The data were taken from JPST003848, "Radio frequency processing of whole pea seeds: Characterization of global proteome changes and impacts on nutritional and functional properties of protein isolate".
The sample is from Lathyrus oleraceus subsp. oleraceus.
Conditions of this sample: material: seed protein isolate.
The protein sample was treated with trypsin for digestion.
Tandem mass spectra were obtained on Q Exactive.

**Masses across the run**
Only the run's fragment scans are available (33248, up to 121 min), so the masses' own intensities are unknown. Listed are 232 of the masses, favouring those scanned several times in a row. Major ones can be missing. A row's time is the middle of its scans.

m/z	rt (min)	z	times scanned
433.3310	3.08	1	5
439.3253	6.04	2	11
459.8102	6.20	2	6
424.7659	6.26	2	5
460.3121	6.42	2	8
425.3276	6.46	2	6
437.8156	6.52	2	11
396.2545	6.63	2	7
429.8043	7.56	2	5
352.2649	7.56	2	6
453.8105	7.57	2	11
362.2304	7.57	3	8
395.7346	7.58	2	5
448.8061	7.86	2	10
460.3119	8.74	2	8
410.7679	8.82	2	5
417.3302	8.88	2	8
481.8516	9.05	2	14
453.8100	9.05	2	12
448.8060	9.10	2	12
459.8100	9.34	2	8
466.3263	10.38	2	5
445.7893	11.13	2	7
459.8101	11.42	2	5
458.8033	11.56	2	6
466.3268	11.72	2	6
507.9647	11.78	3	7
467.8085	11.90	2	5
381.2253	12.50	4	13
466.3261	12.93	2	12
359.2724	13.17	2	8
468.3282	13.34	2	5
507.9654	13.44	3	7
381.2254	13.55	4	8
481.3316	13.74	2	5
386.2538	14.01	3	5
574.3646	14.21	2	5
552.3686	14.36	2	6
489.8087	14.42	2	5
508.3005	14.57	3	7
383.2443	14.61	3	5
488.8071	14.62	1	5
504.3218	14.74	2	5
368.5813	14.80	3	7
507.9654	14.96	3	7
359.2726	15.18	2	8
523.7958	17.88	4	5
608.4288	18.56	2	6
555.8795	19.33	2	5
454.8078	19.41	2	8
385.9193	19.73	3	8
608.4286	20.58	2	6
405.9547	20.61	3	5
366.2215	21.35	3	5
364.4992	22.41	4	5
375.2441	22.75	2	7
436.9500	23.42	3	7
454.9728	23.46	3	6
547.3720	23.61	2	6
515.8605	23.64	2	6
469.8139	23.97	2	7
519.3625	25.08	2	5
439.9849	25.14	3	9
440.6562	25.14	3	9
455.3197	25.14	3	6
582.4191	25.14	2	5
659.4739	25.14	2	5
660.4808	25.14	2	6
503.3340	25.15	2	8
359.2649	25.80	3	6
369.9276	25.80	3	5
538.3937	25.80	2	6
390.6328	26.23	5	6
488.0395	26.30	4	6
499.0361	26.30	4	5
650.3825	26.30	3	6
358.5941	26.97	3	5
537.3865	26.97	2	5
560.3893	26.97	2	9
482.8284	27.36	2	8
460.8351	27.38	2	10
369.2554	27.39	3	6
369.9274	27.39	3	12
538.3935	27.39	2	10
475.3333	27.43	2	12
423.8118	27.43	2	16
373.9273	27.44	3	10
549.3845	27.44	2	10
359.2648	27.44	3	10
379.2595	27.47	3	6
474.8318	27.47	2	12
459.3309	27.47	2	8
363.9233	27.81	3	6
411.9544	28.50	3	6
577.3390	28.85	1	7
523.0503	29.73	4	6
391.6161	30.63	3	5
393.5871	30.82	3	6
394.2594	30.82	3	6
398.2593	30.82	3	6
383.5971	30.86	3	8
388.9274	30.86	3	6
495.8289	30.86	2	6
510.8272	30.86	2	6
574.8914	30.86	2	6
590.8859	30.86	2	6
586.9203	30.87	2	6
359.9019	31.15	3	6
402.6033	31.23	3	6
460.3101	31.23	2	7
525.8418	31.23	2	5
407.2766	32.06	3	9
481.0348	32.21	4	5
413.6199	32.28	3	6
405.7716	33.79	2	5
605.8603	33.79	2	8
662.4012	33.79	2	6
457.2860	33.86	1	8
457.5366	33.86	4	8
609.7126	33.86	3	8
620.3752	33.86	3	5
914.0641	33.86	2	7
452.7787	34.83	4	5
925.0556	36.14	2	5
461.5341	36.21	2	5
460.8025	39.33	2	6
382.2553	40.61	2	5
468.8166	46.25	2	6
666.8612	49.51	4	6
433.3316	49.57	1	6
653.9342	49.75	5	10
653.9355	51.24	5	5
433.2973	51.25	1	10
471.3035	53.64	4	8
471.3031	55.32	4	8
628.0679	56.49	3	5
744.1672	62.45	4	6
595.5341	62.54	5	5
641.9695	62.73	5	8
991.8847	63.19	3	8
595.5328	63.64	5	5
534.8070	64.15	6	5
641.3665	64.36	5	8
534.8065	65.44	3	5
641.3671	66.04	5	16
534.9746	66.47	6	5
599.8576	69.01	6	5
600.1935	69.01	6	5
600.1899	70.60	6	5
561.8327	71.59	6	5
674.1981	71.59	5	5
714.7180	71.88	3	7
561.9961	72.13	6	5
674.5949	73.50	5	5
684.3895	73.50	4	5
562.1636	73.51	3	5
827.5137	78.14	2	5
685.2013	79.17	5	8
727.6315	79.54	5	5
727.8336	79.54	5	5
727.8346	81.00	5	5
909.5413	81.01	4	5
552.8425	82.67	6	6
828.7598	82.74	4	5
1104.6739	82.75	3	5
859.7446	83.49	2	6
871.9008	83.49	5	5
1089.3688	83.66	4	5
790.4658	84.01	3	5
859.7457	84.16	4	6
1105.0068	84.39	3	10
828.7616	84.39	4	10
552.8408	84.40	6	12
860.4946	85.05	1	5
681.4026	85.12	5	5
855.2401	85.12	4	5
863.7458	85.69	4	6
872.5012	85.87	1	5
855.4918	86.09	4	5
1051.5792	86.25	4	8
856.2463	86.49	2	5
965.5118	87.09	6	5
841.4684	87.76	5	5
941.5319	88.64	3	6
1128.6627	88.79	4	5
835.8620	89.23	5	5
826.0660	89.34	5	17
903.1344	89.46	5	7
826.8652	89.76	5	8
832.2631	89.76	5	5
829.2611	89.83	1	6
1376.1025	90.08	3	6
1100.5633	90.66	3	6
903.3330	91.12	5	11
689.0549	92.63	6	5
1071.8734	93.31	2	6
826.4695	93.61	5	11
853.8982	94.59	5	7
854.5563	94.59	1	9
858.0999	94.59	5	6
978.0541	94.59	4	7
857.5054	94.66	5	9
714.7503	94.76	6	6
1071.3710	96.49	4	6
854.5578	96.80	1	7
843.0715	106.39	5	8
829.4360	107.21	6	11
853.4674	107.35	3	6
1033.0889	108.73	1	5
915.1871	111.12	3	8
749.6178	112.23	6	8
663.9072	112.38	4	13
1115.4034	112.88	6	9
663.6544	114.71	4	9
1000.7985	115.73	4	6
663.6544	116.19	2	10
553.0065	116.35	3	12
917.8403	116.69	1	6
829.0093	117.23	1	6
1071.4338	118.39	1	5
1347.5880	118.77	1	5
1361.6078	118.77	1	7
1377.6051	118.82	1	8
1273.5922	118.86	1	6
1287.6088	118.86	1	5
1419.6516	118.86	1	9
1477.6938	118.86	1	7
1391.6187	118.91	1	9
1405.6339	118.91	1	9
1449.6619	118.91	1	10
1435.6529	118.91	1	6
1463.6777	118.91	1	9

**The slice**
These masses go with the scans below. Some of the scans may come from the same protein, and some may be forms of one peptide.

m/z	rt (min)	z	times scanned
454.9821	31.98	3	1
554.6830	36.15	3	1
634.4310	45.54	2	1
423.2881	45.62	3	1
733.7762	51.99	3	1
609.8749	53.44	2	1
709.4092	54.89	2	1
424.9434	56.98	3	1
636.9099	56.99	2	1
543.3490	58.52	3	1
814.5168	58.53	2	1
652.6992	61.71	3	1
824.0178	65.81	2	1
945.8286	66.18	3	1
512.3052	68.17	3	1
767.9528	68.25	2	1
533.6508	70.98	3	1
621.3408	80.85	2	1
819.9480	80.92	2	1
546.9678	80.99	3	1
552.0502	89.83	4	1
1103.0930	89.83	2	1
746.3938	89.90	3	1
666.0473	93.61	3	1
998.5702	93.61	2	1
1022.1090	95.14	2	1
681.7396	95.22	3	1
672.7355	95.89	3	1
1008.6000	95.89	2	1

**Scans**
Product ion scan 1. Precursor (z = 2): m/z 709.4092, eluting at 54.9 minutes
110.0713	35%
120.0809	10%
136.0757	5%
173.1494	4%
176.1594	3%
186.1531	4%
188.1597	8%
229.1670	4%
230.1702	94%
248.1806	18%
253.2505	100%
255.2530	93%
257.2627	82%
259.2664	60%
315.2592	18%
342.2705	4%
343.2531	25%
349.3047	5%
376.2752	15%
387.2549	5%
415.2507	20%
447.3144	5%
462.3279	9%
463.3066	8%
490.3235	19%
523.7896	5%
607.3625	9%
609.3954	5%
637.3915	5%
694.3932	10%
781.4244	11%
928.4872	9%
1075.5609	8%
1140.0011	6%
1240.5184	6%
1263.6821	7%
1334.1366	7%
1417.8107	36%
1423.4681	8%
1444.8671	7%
Identified fragments: {"376.28": "y1 +K[+229.1629]", "463.31": "y2 +S", "607.36": "y4 +GS", "694.39": "y5 +S", "781.42": "y6 +S", "928.49": "y7 +F", "1075.56": "y8 +F", "343.25": "b1 +[+229.1629]-L", "490.32": "b2 +F", "637.39": "b3 +F", "315.26": "a1", "462.33": "a2", "609.40": "a3", "1417.81": "parent", "120.08": "immonium F", "230.17": "cleaved tag"}
Sequence: [+229.1629]-LFFSSGSSK[+229.1629], 0.99
Source protein: Uncharacterized protein (KIW84_030934, A0A9D4XPW4)

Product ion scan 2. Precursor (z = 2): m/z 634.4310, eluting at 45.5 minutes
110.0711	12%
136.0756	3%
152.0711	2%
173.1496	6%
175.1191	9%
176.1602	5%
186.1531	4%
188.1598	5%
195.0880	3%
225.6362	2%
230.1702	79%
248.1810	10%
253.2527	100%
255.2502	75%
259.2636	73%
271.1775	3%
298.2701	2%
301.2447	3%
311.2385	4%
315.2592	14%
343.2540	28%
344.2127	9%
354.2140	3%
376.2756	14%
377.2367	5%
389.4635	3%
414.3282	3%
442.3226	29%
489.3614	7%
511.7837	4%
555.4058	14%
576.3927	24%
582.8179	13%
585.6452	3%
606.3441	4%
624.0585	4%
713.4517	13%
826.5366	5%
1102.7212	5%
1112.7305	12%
Identified fragments: {"376.28": "y1 +K[+229.1629]", "489.36": "y2 +L", "576.39": "y3 +S", "713.45": "y4 +H", "826.54": "y5 +L", "343.25": "b1 +[+229.1629]-L", "442.32": "b2 +V", "555.41": "b3 +L", "315.26": "a1", "414.33": "a2", "110.07": "immonium H", "230.17": "cleaved tag"}
Sequence: [+229.1629]-LVLHSLK[+229.1629], 0.99
Source protein: MPN domain-containing protein (KIW84_020152, A0A9D4Y6M4)

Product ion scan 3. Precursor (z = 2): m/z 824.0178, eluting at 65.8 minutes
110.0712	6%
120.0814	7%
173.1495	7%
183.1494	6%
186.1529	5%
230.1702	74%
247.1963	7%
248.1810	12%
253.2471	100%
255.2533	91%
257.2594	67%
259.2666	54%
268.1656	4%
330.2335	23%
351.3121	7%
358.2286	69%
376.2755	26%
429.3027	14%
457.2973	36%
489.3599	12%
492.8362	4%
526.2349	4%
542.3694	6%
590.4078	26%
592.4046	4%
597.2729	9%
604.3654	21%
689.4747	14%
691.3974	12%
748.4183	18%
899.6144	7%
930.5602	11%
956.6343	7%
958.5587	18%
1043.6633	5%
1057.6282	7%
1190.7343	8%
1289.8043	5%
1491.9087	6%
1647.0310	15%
Identified fragments: {"376.28": "y1 +K[+229.1629]", "489.36": "y2 +L", "590.41": "y3 +T", "689.47": "y4 +V", "899.61": "y6 +PI", "956.63": "y7 +G", "1043.66": "y8 +S", "1190.73": "y9 +F", "1289.80": "y10 +V", "358.23": "b1 +[+229.1629]-Q", "457.30": "b2 +V", "604.37": "b3 +F", "691.40": "b4 +S", "748.42": "b5 +G", "958.56": "b7 +PI", "1057.63": "b8 +V", "330.23": "a1", "429.30": "a2", "930.56": "a7", "1647.03": "parent", "268.17": "internal-GPI", "120.08": "immonium F", "230.17": "cleaved tag"}
Sequence: [+229.1629]-QVFSGPIVTLK[+229.1629], 0.99
Source protein: 4-hydroxy-4-methyl-2-oxoglutarate aldolase (KIW84_033423, A0A9D4XWV6)

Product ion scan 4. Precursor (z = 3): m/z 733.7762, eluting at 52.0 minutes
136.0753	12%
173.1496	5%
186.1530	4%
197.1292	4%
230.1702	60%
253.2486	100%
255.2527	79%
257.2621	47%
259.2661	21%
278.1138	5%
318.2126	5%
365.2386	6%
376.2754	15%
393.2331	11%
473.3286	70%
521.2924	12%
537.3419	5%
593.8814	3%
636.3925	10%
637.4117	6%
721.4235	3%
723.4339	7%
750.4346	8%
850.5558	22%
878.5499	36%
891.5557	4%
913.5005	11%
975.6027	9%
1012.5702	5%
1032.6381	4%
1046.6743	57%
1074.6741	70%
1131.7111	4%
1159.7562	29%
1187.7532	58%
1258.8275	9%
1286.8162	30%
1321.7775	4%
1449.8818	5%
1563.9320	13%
Identified fragments: {"376.28": "y1 +K[+229.1629]", "473.33": "y2 +P", "636.39": "y3 +Y", "750.43": "y4 +N", "913.50": "y5 +Y", "1012.57": "y6 +V", "1321.78": "y9 +PVI", "393.23": "b1 +[+229.1629]-Y", "521.29": "b2 +Q", "878.55": "b3 +K[+229.1629]", "975.60": "b4 +P", "1074.67": "b5 +V", "1187.75": "b6 +I", "1286.82": "b7 +V", "1449.88": "b8 +Y", "1563.93": "b9 +N", "365.24": "a1", "850.56": "a3", "1046.67": "a5", "1159.76": "a6", "1258.83": "a7", "197.13": "internal-PV", "278.11": "internal-YN", "136.08": "immonium Y", "230.17": "cleaved tag"}
Sequence: [+229.1629]-YQK[+229.1629]PVIVYNYPK[+229.1629], 0.99
Source protein: asparagine--tRNA ligase (KIW84_070547, A0A9D4VGH7)

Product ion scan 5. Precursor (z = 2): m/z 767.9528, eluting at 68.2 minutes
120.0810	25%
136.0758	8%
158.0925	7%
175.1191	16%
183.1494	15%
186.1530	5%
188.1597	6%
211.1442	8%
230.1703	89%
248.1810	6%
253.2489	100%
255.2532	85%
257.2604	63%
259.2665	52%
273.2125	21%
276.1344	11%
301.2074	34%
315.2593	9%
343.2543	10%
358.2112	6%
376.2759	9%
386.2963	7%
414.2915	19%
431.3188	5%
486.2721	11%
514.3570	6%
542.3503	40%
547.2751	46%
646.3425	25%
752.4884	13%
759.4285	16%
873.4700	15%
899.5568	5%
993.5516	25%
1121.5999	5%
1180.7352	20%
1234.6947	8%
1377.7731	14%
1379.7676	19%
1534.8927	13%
Identified fragments: {"175.12": "y1 +R", "993.55": "y8", "1234.69": "y10 +LQ", "301.21": "b1 +[+229.1629]-A", "414.29": "b2 +L", "542.35": "b3 +Q", "752.49": "b5 +PI", "899.56": "b6 +F", "158.09": "y1-NH3", "273.21": "a1", "386.30": "a2", "514.36": "a3", "1534.89": "parent", "358.21": "internal-PIF", "486.27": "internal-QPIF", "120.08": "immonium F", "136.08": "immonium Y", "230.17": "cleaved tag"}
Sequence: [+229.1629]-ALQPIFQIYGR, 0.99
Source protein: 4-hydroxy-4-methyl-2-oxoglutarate aldolase (KIW84_033423, A0A9D4XWV6)
Looks chimeric with: [+229.1629]-AMDVLNFTPLNNK[+229.1629]PIR (3+, m/z 767.78): b3 547.28, b4 646.34, b5 759.43, b6 873.47, y8 1180.74

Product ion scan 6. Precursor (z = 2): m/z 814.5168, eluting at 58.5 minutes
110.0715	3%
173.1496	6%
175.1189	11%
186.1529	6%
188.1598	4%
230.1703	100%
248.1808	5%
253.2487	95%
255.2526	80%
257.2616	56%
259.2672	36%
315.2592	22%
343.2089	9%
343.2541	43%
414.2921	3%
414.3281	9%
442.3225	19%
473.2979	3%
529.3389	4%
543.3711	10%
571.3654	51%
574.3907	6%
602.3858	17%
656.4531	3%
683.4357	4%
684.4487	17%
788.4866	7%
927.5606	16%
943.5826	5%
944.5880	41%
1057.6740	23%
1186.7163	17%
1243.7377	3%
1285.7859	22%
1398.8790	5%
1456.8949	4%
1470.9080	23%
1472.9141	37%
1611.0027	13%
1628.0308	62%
Identified fragments: {"175.12": "y1 +R", "343.21": "y3 +PA", "944.59": "y6 +PFK[+229.1629]", "1057.67": "y7 +I", "529.34": "y7²⁺", "1186.72": "y8 +E", "1285.79": "y9 +V", "343.25": "b1 +[+229.1629]-L", "442.32": "b2 +V", "571.37": "b3 +E", "684.45": "b4 +I", "683.44": "y4-NH3", "927.56": "y6-NH3", "315.26": "a1", "414.33": "a2", "543.37": "a3", "656.45": "a4", "1628.03": "parent", "602.39": "internal-PFK[+229.1629]", "230.17": "cleaved tag"}
Sequence: [+229.1629]-LVEIPFK[+229.1629]PAR, 0.99
Source protein: Aconitate hydratase (KIW84_024425, A0A9D4YK54)

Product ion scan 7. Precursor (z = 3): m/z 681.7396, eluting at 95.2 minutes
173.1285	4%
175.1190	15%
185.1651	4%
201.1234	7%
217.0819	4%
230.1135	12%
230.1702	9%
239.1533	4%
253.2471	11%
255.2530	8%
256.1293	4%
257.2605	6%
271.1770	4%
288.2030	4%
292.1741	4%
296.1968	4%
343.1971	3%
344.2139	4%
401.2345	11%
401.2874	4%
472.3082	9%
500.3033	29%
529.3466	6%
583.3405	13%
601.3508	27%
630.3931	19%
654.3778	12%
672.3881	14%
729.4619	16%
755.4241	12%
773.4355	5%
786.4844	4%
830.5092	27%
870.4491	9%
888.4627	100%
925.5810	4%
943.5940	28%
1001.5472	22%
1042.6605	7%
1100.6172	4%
Identified fragments: {"175.12": "y1 +R", "288.20": "y2 +L", "401.29": "y3 +I", "529.35": "y4 +Q", "630.39": "y5 +T", "729.46": "y6 +V", "830.51": "y7 +T", "943.59": "y8 +L", "1042.66": "y9 +V", "344.21": "b1 +[+229.1629]-N", "401.23": "b2 +G", "500.30": "b3 +V", "601.35": "b4 +T", "672.39": "b5 +A", "773.44": "b6 +T", "888.46": "b7 +D", "1001.55": "b8 +L", "1100.62": "b9 +V", "271.18": "y2-NH3", "925.58": "y8-H2O", "583.34": "b4-H2O", "654.38": "b5-H2O", "755.42": "b6-H2O", "870.45": "b7-H2O", "173.13": "internal-VT-CO", "201.12": "internal-VT", "217.08": "internal-TD", "230.11": "internal-TQ", "343.20": "internal-TQI", "230.17": "cleaved tag"}
Sequence: [+229.1629]-NGVTATDLVLTVTQILR, 0.99
Source protein: a variant or close relative of Aconitate hydratase (KIW84_024425, A0A9D4YK54)

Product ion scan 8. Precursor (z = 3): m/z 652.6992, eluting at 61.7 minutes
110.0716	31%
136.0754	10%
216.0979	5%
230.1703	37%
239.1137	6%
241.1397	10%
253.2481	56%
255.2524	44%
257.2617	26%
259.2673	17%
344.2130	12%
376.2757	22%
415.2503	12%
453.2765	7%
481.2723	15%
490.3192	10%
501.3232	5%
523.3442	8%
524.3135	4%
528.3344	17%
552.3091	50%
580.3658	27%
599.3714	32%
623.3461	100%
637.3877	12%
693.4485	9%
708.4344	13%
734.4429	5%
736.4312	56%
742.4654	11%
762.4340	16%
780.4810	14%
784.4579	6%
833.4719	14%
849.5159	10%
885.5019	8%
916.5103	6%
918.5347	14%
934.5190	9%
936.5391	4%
Identified fragments: {"376.28": "y1 +K[+229.1629]", "490.32": "y2 +N", "637.39": "y3 +F", "784.46": "y4 +F", "885.50": "y5 +T", "344.21": "b1 +[+229.1629]-N", "415.25": "b2 +A", "528.33": "b3 +L", "599.37": "b4 +A", "762.43": "b5 +Y", "833.47": "b6 +A", "934.52": "b7 +T", "916.51": "b7-H2O", "734.44": "a5", "110.07": "immonium H", "136.08": "immonium Y", "230.17": "cleaved tag"}
Sequence: [+229.1629]-NALAYATHTFFNK[+229.1629], 0.99
Source protein: asparagine--tRNA ligase (KIW84_070547, A0A9D4VGH7)
Looks chimeric with: [+229.1629]-NHAALISQLSLGFK[+229.1629] (3+, m/z 653.06): b2 481.27, y2 523.34, b3 552.31, y3 580.37, b4 623.35, y4 693.45, b5 736.43, y5 780.48, b6 849.52

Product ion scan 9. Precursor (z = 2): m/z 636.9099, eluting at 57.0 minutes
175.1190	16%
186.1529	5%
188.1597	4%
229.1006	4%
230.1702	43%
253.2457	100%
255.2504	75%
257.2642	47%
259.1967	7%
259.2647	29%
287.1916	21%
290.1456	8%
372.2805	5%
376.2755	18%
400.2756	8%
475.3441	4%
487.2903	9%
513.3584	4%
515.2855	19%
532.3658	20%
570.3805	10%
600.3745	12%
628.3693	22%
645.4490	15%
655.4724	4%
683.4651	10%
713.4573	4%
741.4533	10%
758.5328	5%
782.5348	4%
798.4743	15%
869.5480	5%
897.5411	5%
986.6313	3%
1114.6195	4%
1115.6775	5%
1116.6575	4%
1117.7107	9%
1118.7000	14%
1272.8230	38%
Identified fragments: {"376.28": "y1 +K[+229.1629]", "475.34": "y2 +V", "532.37": "y3 +G", "645.45": "y4 +L", "758.53": "y5 +L", "986.63": "y7 +PM", "287.19": "b1 +[+229.1629]-G", "515.29": "b3 +PM", "628.37": "b4 +L", "741.45": "b5 +L", "798.47": "b6 +G", "897.54": "b7 +V", "259.20": "a1", "487.29": "a3", "600.37": "a4", "713.46": "a5", "869.55": "a7", "230.17": "cleaved tag"}
Sequence: [+229.1629]-GPMLLGVK[+229.1629], 0.99
Source protein: Aconitate hydratase (KIW84_024425, A0A9D4YK54)
Looks chimeric with: [+229.1629]-GIIGLVAEDR (2+, m/z 636.38): y1 175.12, y2 290.15, b2 400.28, b3 513.36, b4 570.38, b5 683.47, b6 782.53

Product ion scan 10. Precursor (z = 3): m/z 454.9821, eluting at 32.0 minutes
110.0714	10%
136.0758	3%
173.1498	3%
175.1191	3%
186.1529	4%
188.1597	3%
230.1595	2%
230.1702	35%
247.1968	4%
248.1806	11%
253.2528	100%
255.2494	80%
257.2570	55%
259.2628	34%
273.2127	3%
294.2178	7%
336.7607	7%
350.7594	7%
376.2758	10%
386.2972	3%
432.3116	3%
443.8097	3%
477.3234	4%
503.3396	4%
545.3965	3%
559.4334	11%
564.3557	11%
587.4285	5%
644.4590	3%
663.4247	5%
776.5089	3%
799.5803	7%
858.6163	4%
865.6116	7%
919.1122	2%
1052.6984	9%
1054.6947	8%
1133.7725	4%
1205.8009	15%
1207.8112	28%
Identified fragments: {"175.12": "y1 +R", "564.36": "y4 +YIL", "663.42": "y5 +V", "776.51": "y6 +L", "587.43": "b1 +[+229.1629]-K[+229.1629]", "294.22": "b1²⁺", "350.76": "b2²⁺ +L", "799.58": "b3 +V", "559.43": "a1", "136.08": "immonium Y", "230.17": "cleaved tag"}
Sequence: [+229.1629]-K[+229.1629]LVYILR, 0.50
Source protein: WEB family protein (KIW84_040072, A0A9D5AJM2), if the peptide is right

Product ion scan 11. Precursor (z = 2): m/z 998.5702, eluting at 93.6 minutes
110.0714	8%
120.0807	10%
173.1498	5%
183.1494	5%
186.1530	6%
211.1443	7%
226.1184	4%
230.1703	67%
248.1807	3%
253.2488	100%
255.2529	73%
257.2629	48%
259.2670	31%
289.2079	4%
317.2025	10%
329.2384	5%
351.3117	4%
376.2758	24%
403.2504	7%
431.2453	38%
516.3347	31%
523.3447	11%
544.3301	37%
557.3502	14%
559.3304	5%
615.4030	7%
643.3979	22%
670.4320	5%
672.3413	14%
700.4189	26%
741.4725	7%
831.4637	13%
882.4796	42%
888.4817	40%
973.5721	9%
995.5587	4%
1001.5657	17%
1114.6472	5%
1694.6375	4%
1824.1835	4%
Identified fragments: {"376.28": "y1 +K[+229.1629]", "523.34": "y2 +F", "672.34": "y3 +C[+45.9877]", "882.48": "y5 +PL", "995.56": "y6 +I", "317.20": "b1 +[+229.1629]-S", "431.25": "b2 +N", "544.33": "b3 +L", "643.40": "b4 +V", "700.42": "b5 +G", "831.46": "b6 +M", "888.48": "b7 +G", "1001.57": "b8 +I", "1114.65": "b9 +I", "289.21": "a1", "403.25": "a2", "516.33": "a3", "615.40": "a4", "973.57": "a8", "183.15": "internal-IP-CO", "211.14": "internal-IP", "120.08": "immonium F", "230.17": "cleaved tag"}
Sequence: [+229.1629]-SNLVGMGIIPLC[+45.9877]FK[+229.1629], 0.90
Source protein: Aconitate hydratase (KIW84_024425, A0A9D4YK54)

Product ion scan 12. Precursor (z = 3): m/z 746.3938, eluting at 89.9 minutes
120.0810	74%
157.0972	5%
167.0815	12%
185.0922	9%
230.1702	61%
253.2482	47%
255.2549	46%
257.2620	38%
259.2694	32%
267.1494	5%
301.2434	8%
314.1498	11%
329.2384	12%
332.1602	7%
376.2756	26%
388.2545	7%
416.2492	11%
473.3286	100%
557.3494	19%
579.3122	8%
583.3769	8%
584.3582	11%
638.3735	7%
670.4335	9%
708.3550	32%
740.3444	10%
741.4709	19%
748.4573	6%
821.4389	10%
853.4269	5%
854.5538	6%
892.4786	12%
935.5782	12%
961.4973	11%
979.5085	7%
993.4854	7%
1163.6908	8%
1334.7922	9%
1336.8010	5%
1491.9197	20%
Identified fragments: no assignments
Sequence: no confident match

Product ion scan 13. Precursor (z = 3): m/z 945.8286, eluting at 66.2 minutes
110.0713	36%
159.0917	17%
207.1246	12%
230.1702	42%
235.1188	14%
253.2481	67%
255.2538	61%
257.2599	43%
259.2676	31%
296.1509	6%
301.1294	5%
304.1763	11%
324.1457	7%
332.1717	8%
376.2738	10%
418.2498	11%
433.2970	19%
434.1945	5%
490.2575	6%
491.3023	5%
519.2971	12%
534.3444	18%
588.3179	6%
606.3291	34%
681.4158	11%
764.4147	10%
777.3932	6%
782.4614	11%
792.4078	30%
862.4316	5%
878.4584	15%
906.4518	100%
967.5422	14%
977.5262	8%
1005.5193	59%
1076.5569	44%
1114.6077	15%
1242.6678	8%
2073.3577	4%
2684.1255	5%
Identified fragments: {"376.27": "y1 +K[+229.1629]", "433.30": "y2 +G", "534.34": "y3 +T", "681.42": "y4 +F", "782.46": "y5 +T", "967.54": "y7 +GQ", "1114.61": "y8 +F", "1242.67": "y9 +Q", "418.25": "b2 +[+229.1629]-TS", "519.30": "b3 +T", "606.33": "b4 +S", "792.41": "b5 +W", "906.45": "b6 +N", "1005.52": "b7 +V", "1076.56": "b8 +A", "588.32": "b4-H2O", "491.30": "a3", "764.41": "a5", "878.46": "a6", "977.53": "a7", "207.12": "internal-PH-CO", "235.12": "internal-PH", "296.15": "internal-HW-CO", "301.13": "internal-WN", "324.15": "internal-HW", "332.17": "internal-PPH", "110.07": "immonium H", "159.09": "immonium W", "230.17": "cleaved tag"}
Sequence: [+229.1629]-TSTSWNVAPPHWQFGQTFTGK[+229.1629], 0.99
Source protein: Expansin (orf, Q41043)

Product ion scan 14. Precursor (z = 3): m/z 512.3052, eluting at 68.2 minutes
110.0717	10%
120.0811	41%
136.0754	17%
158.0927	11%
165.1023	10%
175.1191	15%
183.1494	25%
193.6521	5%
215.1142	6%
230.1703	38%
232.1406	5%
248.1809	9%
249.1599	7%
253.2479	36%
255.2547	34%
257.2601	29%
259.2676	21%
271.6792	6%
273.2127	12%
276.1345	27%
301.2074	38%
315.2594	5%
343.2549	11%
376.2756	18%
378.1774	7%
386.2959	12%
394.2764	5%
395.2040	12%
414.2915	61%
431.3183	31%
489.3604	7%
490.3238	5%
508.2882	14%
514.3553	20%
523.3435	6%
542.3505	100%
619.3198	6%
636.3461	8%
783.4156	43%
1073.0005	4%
The same neutral mass as scan 5, at another charge and at about the same time. Recurring here: scan 5's b1, b2, b3 and y1.
Identified fragments: {"175.12": "y1 +R", "232.14": "y2 +G", "395.20": "y3 +Y", "508.29": "y4 +I", "636.35": "y5 +Q", "783.42": "y6 +F", "301.21": "b1 +[+229.1629]-A", "414.29": "b2 +L", "542.35": "b3 +Q", "158.09": "y1-NH3", "215.11": "y2-NH3", "378.18": "y3-NH3", "619.32": "y5-NH3", "273.21": "a1", "386.30": "a2", "514.36": "a3", "276.13": "internal-FQ", "120.08": "immonium F", "136.08": "immonium Y", "230.17": "cleaved tag"}
Sequence: [+229.1629]-ALQPIFQIYGR, 0.99
Source protein: 4-hydroxy-4-methyl-2-oxoglutarate aldolase (KIW84_033423, A0A9D4XWV6)

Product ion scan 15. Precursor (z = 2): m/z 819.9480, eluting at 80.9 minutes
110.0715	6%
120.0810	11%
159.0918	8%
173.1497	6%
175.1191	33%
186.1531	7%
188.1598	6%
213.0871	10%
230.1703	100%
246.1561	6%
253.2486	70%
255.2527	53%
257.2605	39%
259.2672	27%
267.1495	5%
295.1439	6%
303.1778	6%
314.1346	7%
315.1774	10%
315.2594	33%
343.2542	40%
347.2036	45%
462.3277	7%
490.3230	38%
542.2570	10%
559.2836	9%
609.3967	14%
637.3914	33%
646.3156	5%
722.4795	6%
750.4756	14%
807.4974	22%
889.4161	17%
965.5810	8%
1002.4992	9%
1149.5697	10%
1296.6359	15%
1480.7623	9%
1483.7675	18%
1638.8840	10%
Identified fragments: {"175.12": "y1 +R", "246.16": "y2 +A", "347.20": "y3 +T", "559.28": "y5 +PD", "646.32": "y6 +S", "889.42": "y8 +GW", "1002.50": "y9 +I", "1149.57": "y10 +F", "1296.64": "y11 +F", "343.25": "b1 +[+229.1629]-I", "490.32": "b2 +F", "637.39": "b3 +F", "750.48": "b4 +I", "807.50": "b5 +G", "542.26": "y5-NH3", "315.26": "a1", "462.33": "a2", "609.40": "a3", "722.48": "a4", "1638.88": "parent", "213.09": "internal-PD", "267.15": "internal-FF-CO", "295.14": "internal-FF", "314.13": "internal-PDT", "120.08": "immonium F", "159.09": "immonium W", "230.17": "cleaved tag"}
Sequence: [+229.1629]-IFFIGWSPDTAR, 0.99
Source protein: Actin-depolymerizing factor 2 (KIW84_014675, A0A9D5BNR1)

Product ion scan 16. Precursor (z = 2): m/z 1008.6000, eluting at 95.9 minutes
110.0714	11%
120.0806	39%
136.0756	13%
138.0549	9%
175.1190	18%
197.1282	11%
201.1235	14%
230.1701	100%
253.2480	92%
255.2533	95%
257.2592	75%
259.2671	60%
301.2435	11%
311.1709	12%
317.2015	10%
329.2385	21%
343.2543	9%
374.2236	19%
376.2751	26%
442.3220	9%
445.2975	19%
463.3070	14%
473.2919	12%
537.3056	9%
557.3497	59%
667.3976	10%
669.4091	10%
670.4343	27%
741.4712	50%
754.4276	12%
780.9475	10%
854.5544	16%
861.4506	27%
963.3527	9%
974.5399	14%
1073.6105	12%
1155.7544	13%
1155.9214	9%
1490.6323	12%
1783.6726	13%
Identified fragments: {"175.12": "y1 +R", "1155.75": "y10", "317.20": "b1 +[+229.1629]-S", "374.22": "b2 +G", "473.29": "b3 +V", "861.45": "b7", "974.54": "b8 +L", "1073.61": "b9 +V", "445.30": "a3", "230.17": "cleaved tag"}
Sequence: [+229.1629]-SGVTATDLVLTVTQILR, 0.90
Source protein: Aconitate hydratase (KIW84_024425, A0A9D4YK54)

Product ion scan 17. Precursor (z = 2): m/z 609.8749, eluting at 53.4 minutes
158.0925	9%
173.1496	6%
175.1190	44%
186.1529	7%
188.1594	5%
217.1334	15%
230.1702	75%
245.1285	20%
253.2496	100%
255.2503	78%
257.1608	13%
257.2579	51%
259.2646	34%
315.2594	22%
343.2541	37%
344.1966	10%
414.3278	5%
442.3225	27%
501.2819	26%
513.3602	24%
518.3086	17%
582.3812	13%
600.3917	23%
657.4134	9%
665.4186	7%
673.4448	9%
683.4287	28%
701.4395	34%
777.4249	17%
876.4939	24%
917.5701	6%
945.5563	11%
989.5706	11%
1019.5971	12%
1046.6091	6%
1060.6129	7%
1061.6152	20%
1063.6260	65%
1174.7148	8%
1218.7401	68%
Identified fragments: {"175.12": "y1 +R", "518.31": "y4 +PFV", "777.42": "y7 +AST", "876.49": "y8 +V", "343.25": "b1 +[+229.1629]-L", "442.32": "b2 +V", "513.36": "b3 +A", "600.39": "b4 +S", "701.44": "b5 +T", "945.56": "b7 +PF", "158.09": "y1-NH3", "257.16": "y2-NH3", "501.28": "y4-NH3", "582.38": "b4-H2O", "683.43": "b5-H2O", "315.26": "a1", "414.33": "a2", "673.44": "a5", "917.57": "a7", "1218.74": "parent", "344.20": "internal-PFV", "230.17": "cleaved tag"}
Sequence: [+229.1629]-LVASTPFVR, 0.99
Source protein: asparagine--tRNA ligase (KIW84_070547, A0A9D4VGH7)

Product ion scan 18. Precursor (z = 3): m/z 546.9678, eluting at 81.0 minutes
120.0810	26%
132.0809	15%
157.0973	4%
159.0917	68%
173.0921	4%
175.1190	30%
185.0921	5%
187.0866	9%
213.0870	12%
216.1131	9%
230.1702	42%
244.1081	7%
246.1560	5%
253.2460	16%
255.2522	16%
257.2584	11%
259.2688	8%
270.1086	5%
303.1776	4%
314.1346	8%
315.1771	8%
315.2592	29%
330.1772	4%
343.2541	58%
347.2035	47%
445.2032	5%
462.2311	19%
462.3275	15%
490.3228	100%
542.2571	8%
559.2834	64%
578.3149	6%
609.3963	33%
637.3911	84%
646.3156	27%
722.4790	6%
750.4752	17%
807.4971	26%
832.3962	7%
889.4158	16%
The same neutral mass as scan 15, at another charge and at about the same time. Shared peaks include that scan's b4, b5, y1, y2, y3, y5, y6 and y8.
Identified fragments: {"175.12": "y1 +R", "246.16": "y2 +A", "347.20": "y3 +T", "462.23": "y4 +D", "559.28": "y5 +P", "646.32": "y6 +S", "832.40": "y7 +W", "889.42": "y8 +G", "343.25": "b1 +[+229.1629]-I", "490.32": "b2 +F", "637.39": "b3 +F", "750.48": "b4 +I", "807.50": "b5 +G", "330.18": "y3-NH3", "542.26": "y5-NH3", "315.26": "a1", "462.33": "a2", "609.40": "a3", "722.48": "a4", "157.10": "internal-SP-CO", "173.09": "internal-TA", "185.09": "internal-SP", "213.09": "internal-PD", "216.11": "internal-GW-CO", "244.11": "internal-GW", "314.13": "internal-PDT", "120.08": "immonium F", "159.09": "immonium W", "230.17": "cleaved tag"}
Sequence: [+229.1629]-IFFIGWSPDTAR, 0.99
Source protein: Actin-depolymerizing factor 2 (KIW84_014675, A0A9D5BNR1)

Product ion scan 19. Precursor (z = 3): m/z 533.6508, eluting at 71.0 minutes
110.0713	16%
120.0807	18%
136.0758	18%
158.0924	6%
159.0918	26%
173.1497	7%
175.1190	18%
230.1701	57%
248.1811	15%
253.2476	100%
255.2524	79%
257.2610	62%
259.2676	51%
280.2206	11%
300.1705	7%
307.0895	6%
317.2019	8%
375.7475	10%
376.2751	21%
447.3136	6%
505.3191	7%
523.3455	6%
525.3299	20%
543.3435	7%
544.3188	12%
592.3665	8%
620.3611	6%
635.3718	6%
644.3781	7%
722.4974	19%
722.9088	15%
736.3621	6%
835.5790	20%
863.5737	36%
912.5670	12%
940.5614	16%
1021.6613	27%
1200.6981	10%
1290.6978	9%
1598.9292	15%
Identified fragments: {"175.12": "y1 +R", "736.36": "y5", "375.75": "b2²⁺ +[+229.1629]-K[+229.1629]Y", "863.57": "b3 +L", "525.33": "b4²⁺ +W", "158.09": "y1-NH3", "307.09": "y2-NH3", "722.50": "a2", "835.58": "a3", "1598.93": "parent", "136.08": "immonium Y", "159.09": "immonium W", "230.17": "cleaved tag"}
Sequence: [+229.1629]-K[+229.1629]YLWILC[+45.9877]R, 0.90
Source protein: Lipocalin/cytosolic fatty-acid binding domain-containing protein (KIW84_040232, A0A9D4X6Z1)

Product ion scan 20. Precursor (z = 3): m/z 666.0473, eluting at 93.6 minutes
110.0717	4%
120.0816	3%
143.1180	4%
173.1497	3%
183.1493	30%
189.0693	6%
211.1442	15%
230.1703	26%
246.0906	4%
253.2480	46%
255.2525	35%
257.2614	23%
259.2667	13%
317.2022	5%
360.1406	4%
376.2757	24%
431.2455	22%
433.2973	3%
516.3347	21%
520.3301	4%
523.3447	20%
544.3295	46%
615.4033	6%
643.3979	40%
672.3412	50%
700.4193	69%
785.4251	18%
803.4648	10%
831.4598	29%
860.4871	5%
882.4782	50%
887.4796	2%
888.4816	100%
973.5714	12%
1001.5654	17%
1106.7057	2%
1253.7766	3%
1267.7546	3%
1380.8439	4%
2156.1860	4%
Same neutral mass as scan 11, at another charge and at about the same time. Shared peaks include scan 11's b5, b6, b7, b8, y1, y2, y3 and y5.
Identified fragments: {"376.28": "y1 +K[+229.1629]", "523.34": "y2 +F", "672.34": "y3 +C[+45.9877]", "785.43": "y4 +L", "882.48": "y5 +P", "317.20": "b1 +[+229.1629]-S", "431.25": "b2 +N", "544.33": "b3 +L", "643.40": "b4 +V", "700.42": "b5 +G", "831.46": "b6 +M", "888.48": "b7 +G", "1001.57": "b8 +I", "516.33": "a3", "615.40": "a4", "803.46": "a6", "860.49": "a7", "973.57": "a8", "183.15": "internal-IP-CO", "189.07": "internal-GM", "211.14": "internal-IP", "246.09": "internal-GMG", "360.14": "internal-PLC[+45.9877]", "120.08": "immonium F", "230.17": "cleaved tag"}
Sequence: [+229.1629]-SNLVGMGIIPLC[+45.9877]FK[+229.1629], 0.90
Source protein: Aconitate hydratase (KIW84_024425, A0A9D4YK54)

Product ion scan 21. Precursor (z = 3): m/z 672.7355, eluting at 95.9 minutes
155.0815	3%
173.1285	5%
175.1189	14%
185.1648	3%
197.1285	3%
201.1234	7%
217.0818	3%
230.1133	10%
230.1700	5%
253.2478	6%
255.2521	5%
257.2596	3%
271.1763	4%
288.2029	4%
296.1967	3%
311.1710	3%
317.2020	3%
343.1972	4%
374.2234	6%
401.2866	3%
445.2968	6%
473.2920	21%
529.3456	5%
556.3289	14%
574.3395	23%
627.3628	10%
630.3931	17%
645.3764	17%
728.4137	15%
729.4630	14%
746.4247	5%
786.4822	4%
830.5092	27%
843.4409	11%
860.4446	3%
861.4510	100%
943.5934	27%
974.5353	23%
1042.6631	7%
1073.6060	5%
Same neutral mass as scan 16, at another charge and at about the same time. Shared peaks include scan 16's b1, b2, b3, b7, b8, b9 and y1.
Identified fragments: {"175.12": "y1 +R", "288.20": "y2 +L", "401.29": "y3 +I", "529.35": "y4 +Q", "630.39": "y5 +T", "729.46": "y6 +V", "830.51": "y7 +T", "943.59": "y8 +L", "1042.66": "y9 +V", "317.20": "b1 +[+229.1629]-S", "374.22": "b2 +G", "473.29": "b3 +V", "574.34": "b4 +T", "645.38": "b5 +A", "746.42": "b6 +T", "861.45": "b7 +D", "974.54": "b8 +L", "1073.61": "b9 +V", "271.18": "y2-NH3", "556.33": "b4-H2O", "627.36": "b5-H2O", "728.41": "b6-H2O", "843.44": "b7-H2O", "445.30": "a3", "173.13": "internal-VT-CO", "201.12": "internal-VT", "217.08": "internal-TD", "230.11": "internal-TQ", "343.20": "internal-TQI", "230.17": "cleaved tag"}
Sequence: [+229.1629]-SGVTATDLVLTVTQILR, 0.99
Source protein: Aconitate hydratase (KIW84_024425, A0A9D4YK54)

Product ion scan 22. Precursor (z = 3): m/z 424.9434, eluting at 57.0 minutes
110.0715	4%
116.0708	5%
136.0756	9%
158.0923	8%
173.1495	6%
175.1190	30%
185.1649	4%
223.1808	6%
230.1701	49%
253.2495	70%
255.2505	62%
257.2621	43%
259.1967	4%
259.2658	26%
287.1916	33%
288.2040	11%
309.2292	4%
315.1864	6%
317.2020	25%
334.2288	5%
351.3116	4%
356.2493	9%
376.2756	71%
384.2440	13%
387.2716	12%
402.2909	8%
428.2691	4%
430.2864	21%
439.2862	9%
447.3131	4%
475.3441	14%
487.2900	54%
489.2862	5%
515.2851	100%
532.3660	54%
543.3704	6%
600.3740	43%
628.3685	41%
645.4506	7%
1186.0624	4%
The same neutral mass as scan 9, at another charge and at about the same time. Recurring here: scan 9's b1, b3, b4, y1, y2, y3 and y4.
Identified fragments: {"376.28": "y1 +K[+229.1629]", "475.34": "y2 +V", "532.37": "y3 +G", "645.45": "y4 +L", "287.19": "b1 +[+229.1629]-G", "384.24": "b2 +P", "515.29": "b3 +M", "628.37": "b4 +L", "259.20": "a1", "356.25": "a2", "487.29": "a3", "600.37": "a4", "230.17": "cleaved tag"}
Sequence: [+229.1629]-GPMLLGVK[+229.1629], 0.99
Source protein: Aconitate hydratase (KIW84_024425, A0A9D4YK54)

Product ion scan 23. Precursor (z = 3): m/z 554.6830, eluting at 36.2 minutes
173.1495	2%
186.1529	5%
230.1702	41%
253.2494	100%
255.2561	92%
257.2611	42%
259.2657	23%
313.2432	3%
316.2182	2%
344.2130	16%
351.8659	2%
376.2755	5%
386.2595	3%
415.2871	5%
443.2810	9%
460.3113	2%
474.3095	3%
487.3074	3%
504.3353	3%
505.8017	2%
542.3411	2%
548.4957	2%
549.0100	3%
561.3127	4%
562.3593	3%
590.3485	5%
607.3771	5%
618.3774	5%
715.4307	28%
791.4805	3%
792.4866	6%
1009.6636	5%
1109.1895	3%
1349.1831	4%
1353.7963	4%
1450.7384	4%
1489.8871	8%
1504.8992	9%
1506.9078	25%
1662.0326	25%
Identified fragments: {"376.28": "y1 +K[+229.1629]", "504.34": "y2 +Q", "618.38": "y3 +N", "715.43": "y4 +P", "344.21": "b1 +[+229.1629]-N", "443.28": "b2 +V", "590.35": "b3 +F", "474.31": "b4²⁺ +K[+229.1629]", "487.31": "y2-NH3", "316.22": "a1", "415.29": "a2", "562.36": "a3", "549.01": "parent-NH3³⁺", "1662.03": "parent", "230.17": "cleaved tag"}
Sequence: [+229.1629]-NVFK[+229.1629]PNQK[+229.1629], 0.99
Source protein: RmlD-like substrate binding domain-containing protein (KIW84_042080, A0A9D5AS54)

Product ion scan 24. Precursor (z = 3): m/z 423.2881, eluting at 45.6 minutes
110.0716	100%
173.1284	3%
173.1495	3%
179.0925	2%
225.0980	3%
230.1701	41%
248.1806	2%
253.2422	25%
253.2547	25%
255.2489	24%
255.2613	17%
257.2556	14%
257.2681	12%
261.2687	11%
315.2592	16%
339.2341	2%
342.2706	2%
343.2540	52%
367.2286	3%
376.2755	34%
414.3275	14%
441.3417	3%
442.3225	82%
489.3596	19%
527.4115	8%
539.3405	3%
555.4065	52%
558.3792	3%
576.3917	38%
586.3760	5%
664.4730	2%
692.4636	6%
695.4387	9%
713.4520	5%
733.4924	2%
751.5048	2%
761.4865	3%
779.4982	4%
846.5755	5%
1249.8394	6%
Same neutral mass as scan 2, at another charge and at about the same time. Recurring here: scan 2's b1, b2, b3, y1, y2, y3 and y4.
Identified fragments: {"376.28": "y1 +K[+229.1629]", "489.36": "y2 +L", "576.39": "y3 +S", "713.45": "y4 +H", "343.25": "b1 +[+229.1629]-L", "442.32": "b2 +V", "555.41": "b3 +L", "692.46": "b4 +H", "779.50": "b5 +S", "558.38": "y3-H2O", "695.44": "y4-H2O", "761.49": "b5-H2O", "315.26": "a1", "414.33": "a2", "527.41": "a3", "664.47": "a4", "751.50": "a5", "225.10": "internal-HS", "110.07": "immonium H", "230.17": "cleaved tag"}
Sequence: [+229.1629]-LVLHSLK[+229.1629], 0.99
Source protein: MPN domain-containing protein (KIW84_020152, A0A9D4Y6M4)

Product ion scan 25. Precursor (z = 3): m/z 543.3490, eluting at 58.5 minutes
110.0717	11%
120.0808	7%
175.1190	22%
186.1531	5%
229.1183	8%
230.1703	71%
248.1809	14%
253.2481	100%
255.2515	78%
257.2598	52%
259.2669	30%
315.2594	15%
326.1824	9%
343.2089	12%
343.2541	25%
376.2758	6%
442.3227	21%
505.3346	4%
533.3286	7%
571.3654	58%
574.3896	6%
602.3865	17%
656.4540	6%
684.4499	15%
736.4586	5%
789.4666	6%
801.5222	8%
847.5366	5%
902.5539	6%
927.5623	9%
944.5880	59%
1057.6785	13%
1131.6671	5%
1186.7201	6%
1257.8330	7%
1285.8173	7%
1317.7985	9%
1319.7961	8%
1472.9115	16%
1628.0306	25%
The same neutral mass as scan 6, in a different charge state and at about the same time. Recurring here: scan 6's b2, b3, b4, y1, y3, y6, y7 and y8.
Identified fragments: {"175.12": "y1 +R", "343.21": "y3 +PA", "847.54": "y5 +FK[+229.1629]", "944.59": "y6 +P", "1057.68": "y7 +I", "1186.72": "y8 +E", "343.25": "b1 +[+229.1629]-L", "442.32": "b2 +V", "571.37": "b3 +E", "684.45": "b4 +I", "1285.82": "b7 +PFK[+229.1629]", "326.18": "y3-NH3", "927.56": "y6-NH3", "315.26": "a1", "656.45": "a4", "1257.83": "a7", "1628.03": "parent", "602.39": "internal-PFK[+229.1629]", "120.08": "immonium F", "230.17": "cleaved tag"}
Sequence: [+229.1629]-LVEIPFK[+229.1629]PAR, 0.99
Source protein: Aconitate hydratase (KIW84_024425, A0A9D4YK54)

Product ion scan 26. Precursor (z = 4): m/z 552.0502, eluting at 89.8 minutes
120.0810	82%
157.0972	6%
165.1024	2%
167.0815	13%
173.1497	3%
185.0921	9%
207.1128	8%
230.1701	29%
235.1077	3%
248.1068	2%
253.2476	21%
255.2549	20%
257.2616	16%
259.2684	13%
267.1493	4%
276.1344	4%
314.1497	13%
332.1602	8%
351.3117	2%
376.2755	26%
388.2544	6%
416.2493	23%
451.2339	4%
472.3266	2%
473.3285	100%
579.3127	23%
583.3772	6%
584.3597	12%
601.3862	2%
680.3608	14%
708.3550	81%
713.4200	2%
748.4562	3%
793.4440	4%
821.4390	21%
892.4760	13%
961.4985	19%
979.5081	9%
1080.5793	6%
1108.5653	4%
Identified fragments: {"376.28": "y1 +K[+229.1629]", "473.33": "y2 +P", "601.39": "y3 +Q", "748.46": "y4 +F", "416.25": "b1 +[+229.1629]-W", "579.31": "b2 +Y", "708.36": "b3 +E", "821.44": "b4 +I", "892.48": "b5 +A", "979.51": "b6 +S", "583.38": "y3-H2O", "584.36": "y3-NH3", "961.50": "b6-H2O", "1108.57": "b7-H2O", "388.25": "a1", "680.36": "a3", "793.44": "a4", "157.10": "internal-PS-CO", "167.08": "internal-PS-H2O", "185.09": "internal-PS", "207.11": "internal-SF-CO", "235.11": "internal-SF", "276.13": "internal-FQ", "314.15": "internal-SFP-H2O", "332.16": "internal-SFP", "120.08": "immonium F", "230.17": "cleaved tag"}
Sequence: [+229.1629]-WYEIASFPSFFQPK[+229.1629], 0.99
Source protein: Lipocalin/cytosolic fatty-acid binding domain-containing protein (KIW84_040232, A0A9D4X6Z1)

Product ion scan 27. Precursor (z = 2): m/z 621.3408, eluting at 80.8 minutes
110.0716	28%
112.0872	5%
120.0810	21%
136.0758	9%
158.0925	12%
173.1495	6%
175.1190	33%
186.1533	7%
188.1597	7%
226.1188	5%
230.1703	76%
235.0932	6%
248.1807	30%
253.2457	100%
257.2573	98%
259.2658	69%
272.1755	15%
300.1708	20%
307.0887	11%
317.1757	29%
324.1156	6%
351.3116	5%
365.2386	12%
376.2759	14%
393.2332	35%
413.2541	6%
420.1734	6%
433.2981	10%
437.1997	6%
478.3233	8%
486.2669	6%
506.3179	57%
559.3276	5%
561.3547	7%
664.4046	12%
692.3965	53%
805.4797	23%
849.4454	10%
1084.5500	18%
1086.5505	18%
Identified fragments: {"175.12": "y1 +R", "324.12": "y2 +C[+45.9877]", "437.20": "y3 +L", "849.45": "y6 +LWI", "393.23": "b1 +[+229.1629]-Y", "506.32": "b2 +L", "692.40": "b3 +W", "805.48": "b4 +I", "158.09": "y1-NH3", "307.09": "y2-NH3", "420.17": "y3-NH3", "365.24": "a1", "478.32": "a2", "664.40": "a3", "413.25": "internal-LWI", "112.09": "immonium R-NH3", "136.08": "immonium Y", "230.17": "cleaved tag"}
Sequence: [+229.1629]-YLWILC[+45.9877]R, 0.90
Source protein: Lipocalin/cytosolic fatty-acid binding domain-containing protein (KIW84_040232, A0A9D4X6Z1)

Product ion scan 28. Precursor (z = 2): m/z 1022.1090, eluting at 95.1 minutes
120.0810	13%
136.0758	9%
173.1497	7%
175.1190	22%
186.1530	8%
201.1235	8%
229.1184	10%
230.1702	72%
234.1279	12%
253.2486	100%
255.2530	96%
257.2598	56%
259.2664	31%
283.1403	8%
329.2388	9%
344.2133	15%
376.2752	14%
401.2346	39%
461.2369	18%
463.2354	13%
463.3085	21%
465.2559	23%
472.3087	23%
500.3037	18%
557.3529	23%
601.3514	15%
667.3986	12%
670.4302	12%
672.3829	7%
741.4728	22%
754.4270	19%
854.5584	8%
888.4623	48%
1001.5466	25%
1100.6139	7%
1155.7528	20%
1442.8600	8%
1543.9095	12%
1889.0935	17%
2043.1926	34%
The same neutral mass as scan 7, in a different charge state and at about the same time. Shared peaks include scan 7's b2, b3, b4, b5, b7, b8, b9 and y1.
Identified fragments: {"175.12": "y1 +R", "1155.75": "y10", "1442.86": "y13 +ATD", "1543.91": "y14 +T", "344.21": "b1 +[+229.1629]-N", "401.23": "b2 +G", "500.30": "b3 +V", "601.35": "b4 +T", "672.38": "b5 +A", "888.46": "b7 +TD", "1001.55": "b8 +L", "1100.61": "b9 +V", "2043.19": "parent", "230.17": "cleaved tag"}
Sequence: [+229.1629]-NGVTATDLVLTVTQILR, 0.99
Source protein: a variant or close relative of Aconitate hydratase (KIW84_024425, A0A9D4YK54)

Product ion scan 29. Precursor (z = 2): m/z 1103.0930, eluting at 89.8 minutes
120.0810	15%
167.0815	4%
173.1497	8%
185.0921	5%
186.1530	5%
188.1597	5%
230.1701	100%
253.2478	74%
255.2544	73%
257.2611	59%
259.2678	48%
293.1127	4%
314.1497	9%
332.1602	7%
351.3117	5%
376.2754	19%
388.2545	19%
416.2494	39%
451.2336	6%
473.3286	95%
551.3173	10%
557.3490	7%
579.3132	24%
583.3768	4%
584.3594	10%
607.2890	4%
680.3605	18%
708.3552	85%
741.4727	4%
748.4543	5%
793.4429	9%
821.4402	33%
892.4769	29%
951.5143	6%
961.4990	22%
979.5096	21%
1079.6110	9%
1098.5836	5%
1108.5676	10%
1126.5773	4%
The same neutral mass as scan 26, at another charge and at about the same time. Recurring here: scan 26's b2, b3, b4, b5, b6, y1, y2 and y4.
Identified fragments: {"376.28": "y1 +K[+229.1629]", "473.33": "y2 +P", "748.45": "y4 +FQ", "1079.61": "y7 +PSF", "416.25": "b1 +[+229.1629]-W", "579.31": "b2 +Y", "708.36": "b3 +E", "821.44": "b4 +I", "892.48": "b5 +A", "979.51": "b6 +S", "1126.58": "b7 +F", "583.38": "y3-H2O", "584.36": "y3-NH3", "961.50": "b6-H2O", "1108.57": "b7-H2O", "388.25": "a1", "551.32": "a2", "680.36": "a3", "793.44": "a4", "951.51": "a6", "1098.58": "a7", "167.08": "internal-PS-H2O", "185.09": "internal-PS", "293.11": "internal-YE", "314.15": "internal-SFP-H2O", "332.16": "internal-SFP", "607.29": "internal-PSFFQ", "120.08": "immonium F", "230.17": "cleaved tag"}
Sequence: [+229.1629]-WYEIASFPSFFQPK[+229.1629], 0.99
Source protein: Lipocalin/cytosolic fatty-acid binding domain-containing protein (KIW84_040232, A0A9D4X6Z1)

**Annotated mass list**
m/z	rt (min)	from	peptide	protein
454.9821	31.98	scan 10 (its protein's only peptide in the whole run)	[+229.1629]-K[+229.1629]LVYILR (uncertain)	WEB family protein (A0A9D5AJM2), if the peptide is right (rests on one peptide)
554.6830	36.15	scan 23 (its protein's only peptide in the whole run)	[+229.1629]-NVFK[+229.1629]PNQK[+229.1629]	RmlD-like substrate binding domain-containing protein (A0A9D5AS54) (rests on one peptide)
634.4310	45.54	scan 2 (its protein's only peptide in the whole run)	[+229.1629]-LVLHSLK[+229.1629]	MPN domain-containing protein (A0A9D4Y6M4) (rests on one peptide)
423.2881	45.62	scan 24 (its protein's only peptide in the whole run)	[+229.1629]-LVLHSLK[+229.1629]	MPN domain-containing protein (A0A9D4Y6M4) (rests on one peptide)
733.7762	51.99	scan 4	[+229.1629]-YQK[+229.1629]PVIVYNYPK[+229.1629]	asparagine--tRNA ligase (A0A9D4VGH7)
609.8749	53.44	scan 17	[+229.1629]-LVASTPFVR	asparagine--tRNA ligase (A0A9D4VGH7)
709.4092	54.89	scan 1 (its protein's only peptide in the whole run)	[+229.1629]-LFFSSGSSK[+229.1629]	Uncharacterized protein (A0A9D4XPW4) (rests on one peptide)
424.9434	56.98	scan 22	[+229.1629]-GPMLLGVK[+229.1629]	Aconitate hydratase (A0A9D4YK54)
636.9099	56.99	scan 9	[+229.1629]-GPMLLGVK[+229.1629]	Aconitate hydratase (A0A9D4YK54)
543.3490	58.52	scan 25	[+229.1629]-LVEIPFK[+229.1629]PAR	Aconitate hydratase (A0A9D4YK54)
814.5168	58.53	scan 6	[+229.1629]-LVEIPFK[+229.1629]PAR	Aconitate hydratase (A0A9D4YK54)
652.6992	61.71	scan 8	[+229.1629]-NALAYATHTFFNK[+229.1629]	asparagine--tRNA ligase (A0A9D4VGH7)
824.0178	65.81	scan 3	[+229.1629]-QVFSGPIVTLK[+229.1629]	4-hydroxy-4-methyl-2-oxoglutarate aldolase (A0A9D4XWV6)
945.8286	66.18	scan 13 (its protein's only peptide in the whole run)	[+229.1629]-TSTSWNVAPPHWQFGQTFTGK[+229.1629]	orf (rests on one peptide)
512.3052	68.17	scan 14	[+229.1629]-ALQPIFQIYGR	4-hydroxy-4-methyl-2-oxoglutarate aldolase (A0A9D4XWV6)
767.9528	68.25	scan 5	[+229.1629]-ALQPIFQIYGR	4-hydroxy-4-methyl-2-oxoglutarate aldolase (A0A9D4XWV6)
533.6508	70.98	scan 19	[+229.1629]-K[+229.1629]YLWILC[+45.9877]R	Lipocalin/cytosolic fatty-acid binding domain-containing protein (A0A9D4X6Z1)
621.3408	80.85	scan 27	[+229.1629]-YLWILC[+45.9877]R	Lipocalin/cytosolic fatty-acid binding domain-containing protein (A0A9D4X6Z1)
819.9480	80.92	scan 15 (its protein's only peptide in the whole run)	[+229.1629]-IFFIGWSPDTAR	Actin-depolymerizing factor 2 (A0A9D5BNR1) (rests on one peptide)
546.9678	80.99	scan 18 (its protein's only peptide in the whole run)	[+229.1629]-IFFIGWSPDTAR	Actin-depolymerizing factor 2 (A0A9D5BNR1) (rests on one peptide)
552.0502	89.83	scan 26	[+229.1629]-WYEIASFPSFFQPK[+229.1629]	Lipocalin/cytosolic fatty-acid binding domain-containing protein (A0A9D4X6Z1)
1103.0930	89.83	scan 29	[+229.1629]-WYEIASFPSFFQPK[+229.1629]	Lipocalin/cytosolic fatty-acid binding domain-containing protein (A0A9D4X6Z1)
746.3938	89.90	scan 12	unknown	-
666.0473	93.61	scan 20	[+229.1629]-SNLVGMGIIPLC[+45.9877]FK[+229.1629]	Aconitate hydratase (A0A9D4YK54)
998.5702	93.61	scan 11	[+229.1629]-SNLVGMGIIPLC[+45.9877]FK[+229.1629]	Aconitate hydratase (A0A9D4YK54)
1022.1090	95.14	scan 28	[+229.1629]-NGVTATDLVLTVTQILR	a variant or close relative of Aconitate hydratase (A0A9D4YK54)
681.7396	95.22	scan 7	[+229.1629]-NGVTATDLVLTVTQILR	a variant or close relative of Aconitate hydratase (A0A9D4YK54)
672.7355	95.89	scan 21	[+229.1629]-SGVTATDLVLTVTQILR	Aconitate hydratase (A0A9D4YK54)
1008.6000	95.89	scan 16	[+229.1629]-SGVTATDLVLTVTQILR	Aconitate hydratase (A0A9D4YK54)

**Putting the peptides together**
- Scans 3, 5 and 14: 2 peptides of 4-hydroxy-4-methyl-2-oxoglutarate aldolase (KIW84_033423, A0A9D4XWV6). These scans cover residues 24-34 and 36-46 of its 166 residues.
- Scans 4, 8 and 17: 3 peptides of asparagine--tRNA ligase (KIW84_070547, A0A9D4VGH7). These scans cover residues 172-184, 402-410 and 453-464 of its 569 residues.
- Scans 6, 7, 9, 11, 16, 20, 21, 22, 25 and 28: 5 peptides of Aconitate hydratase (KIW84_024425, A0A9D4YK54) or of its close relatives.
- Scans 19, 26, 27 and 29: 3 peptides of Lipocalin/cytosolic fatty-acid binding domain-containing protein (KIW84_040232, A0A9D4X6Z1). These scans cover residues 24-37 and 124-131 of its 170 residues.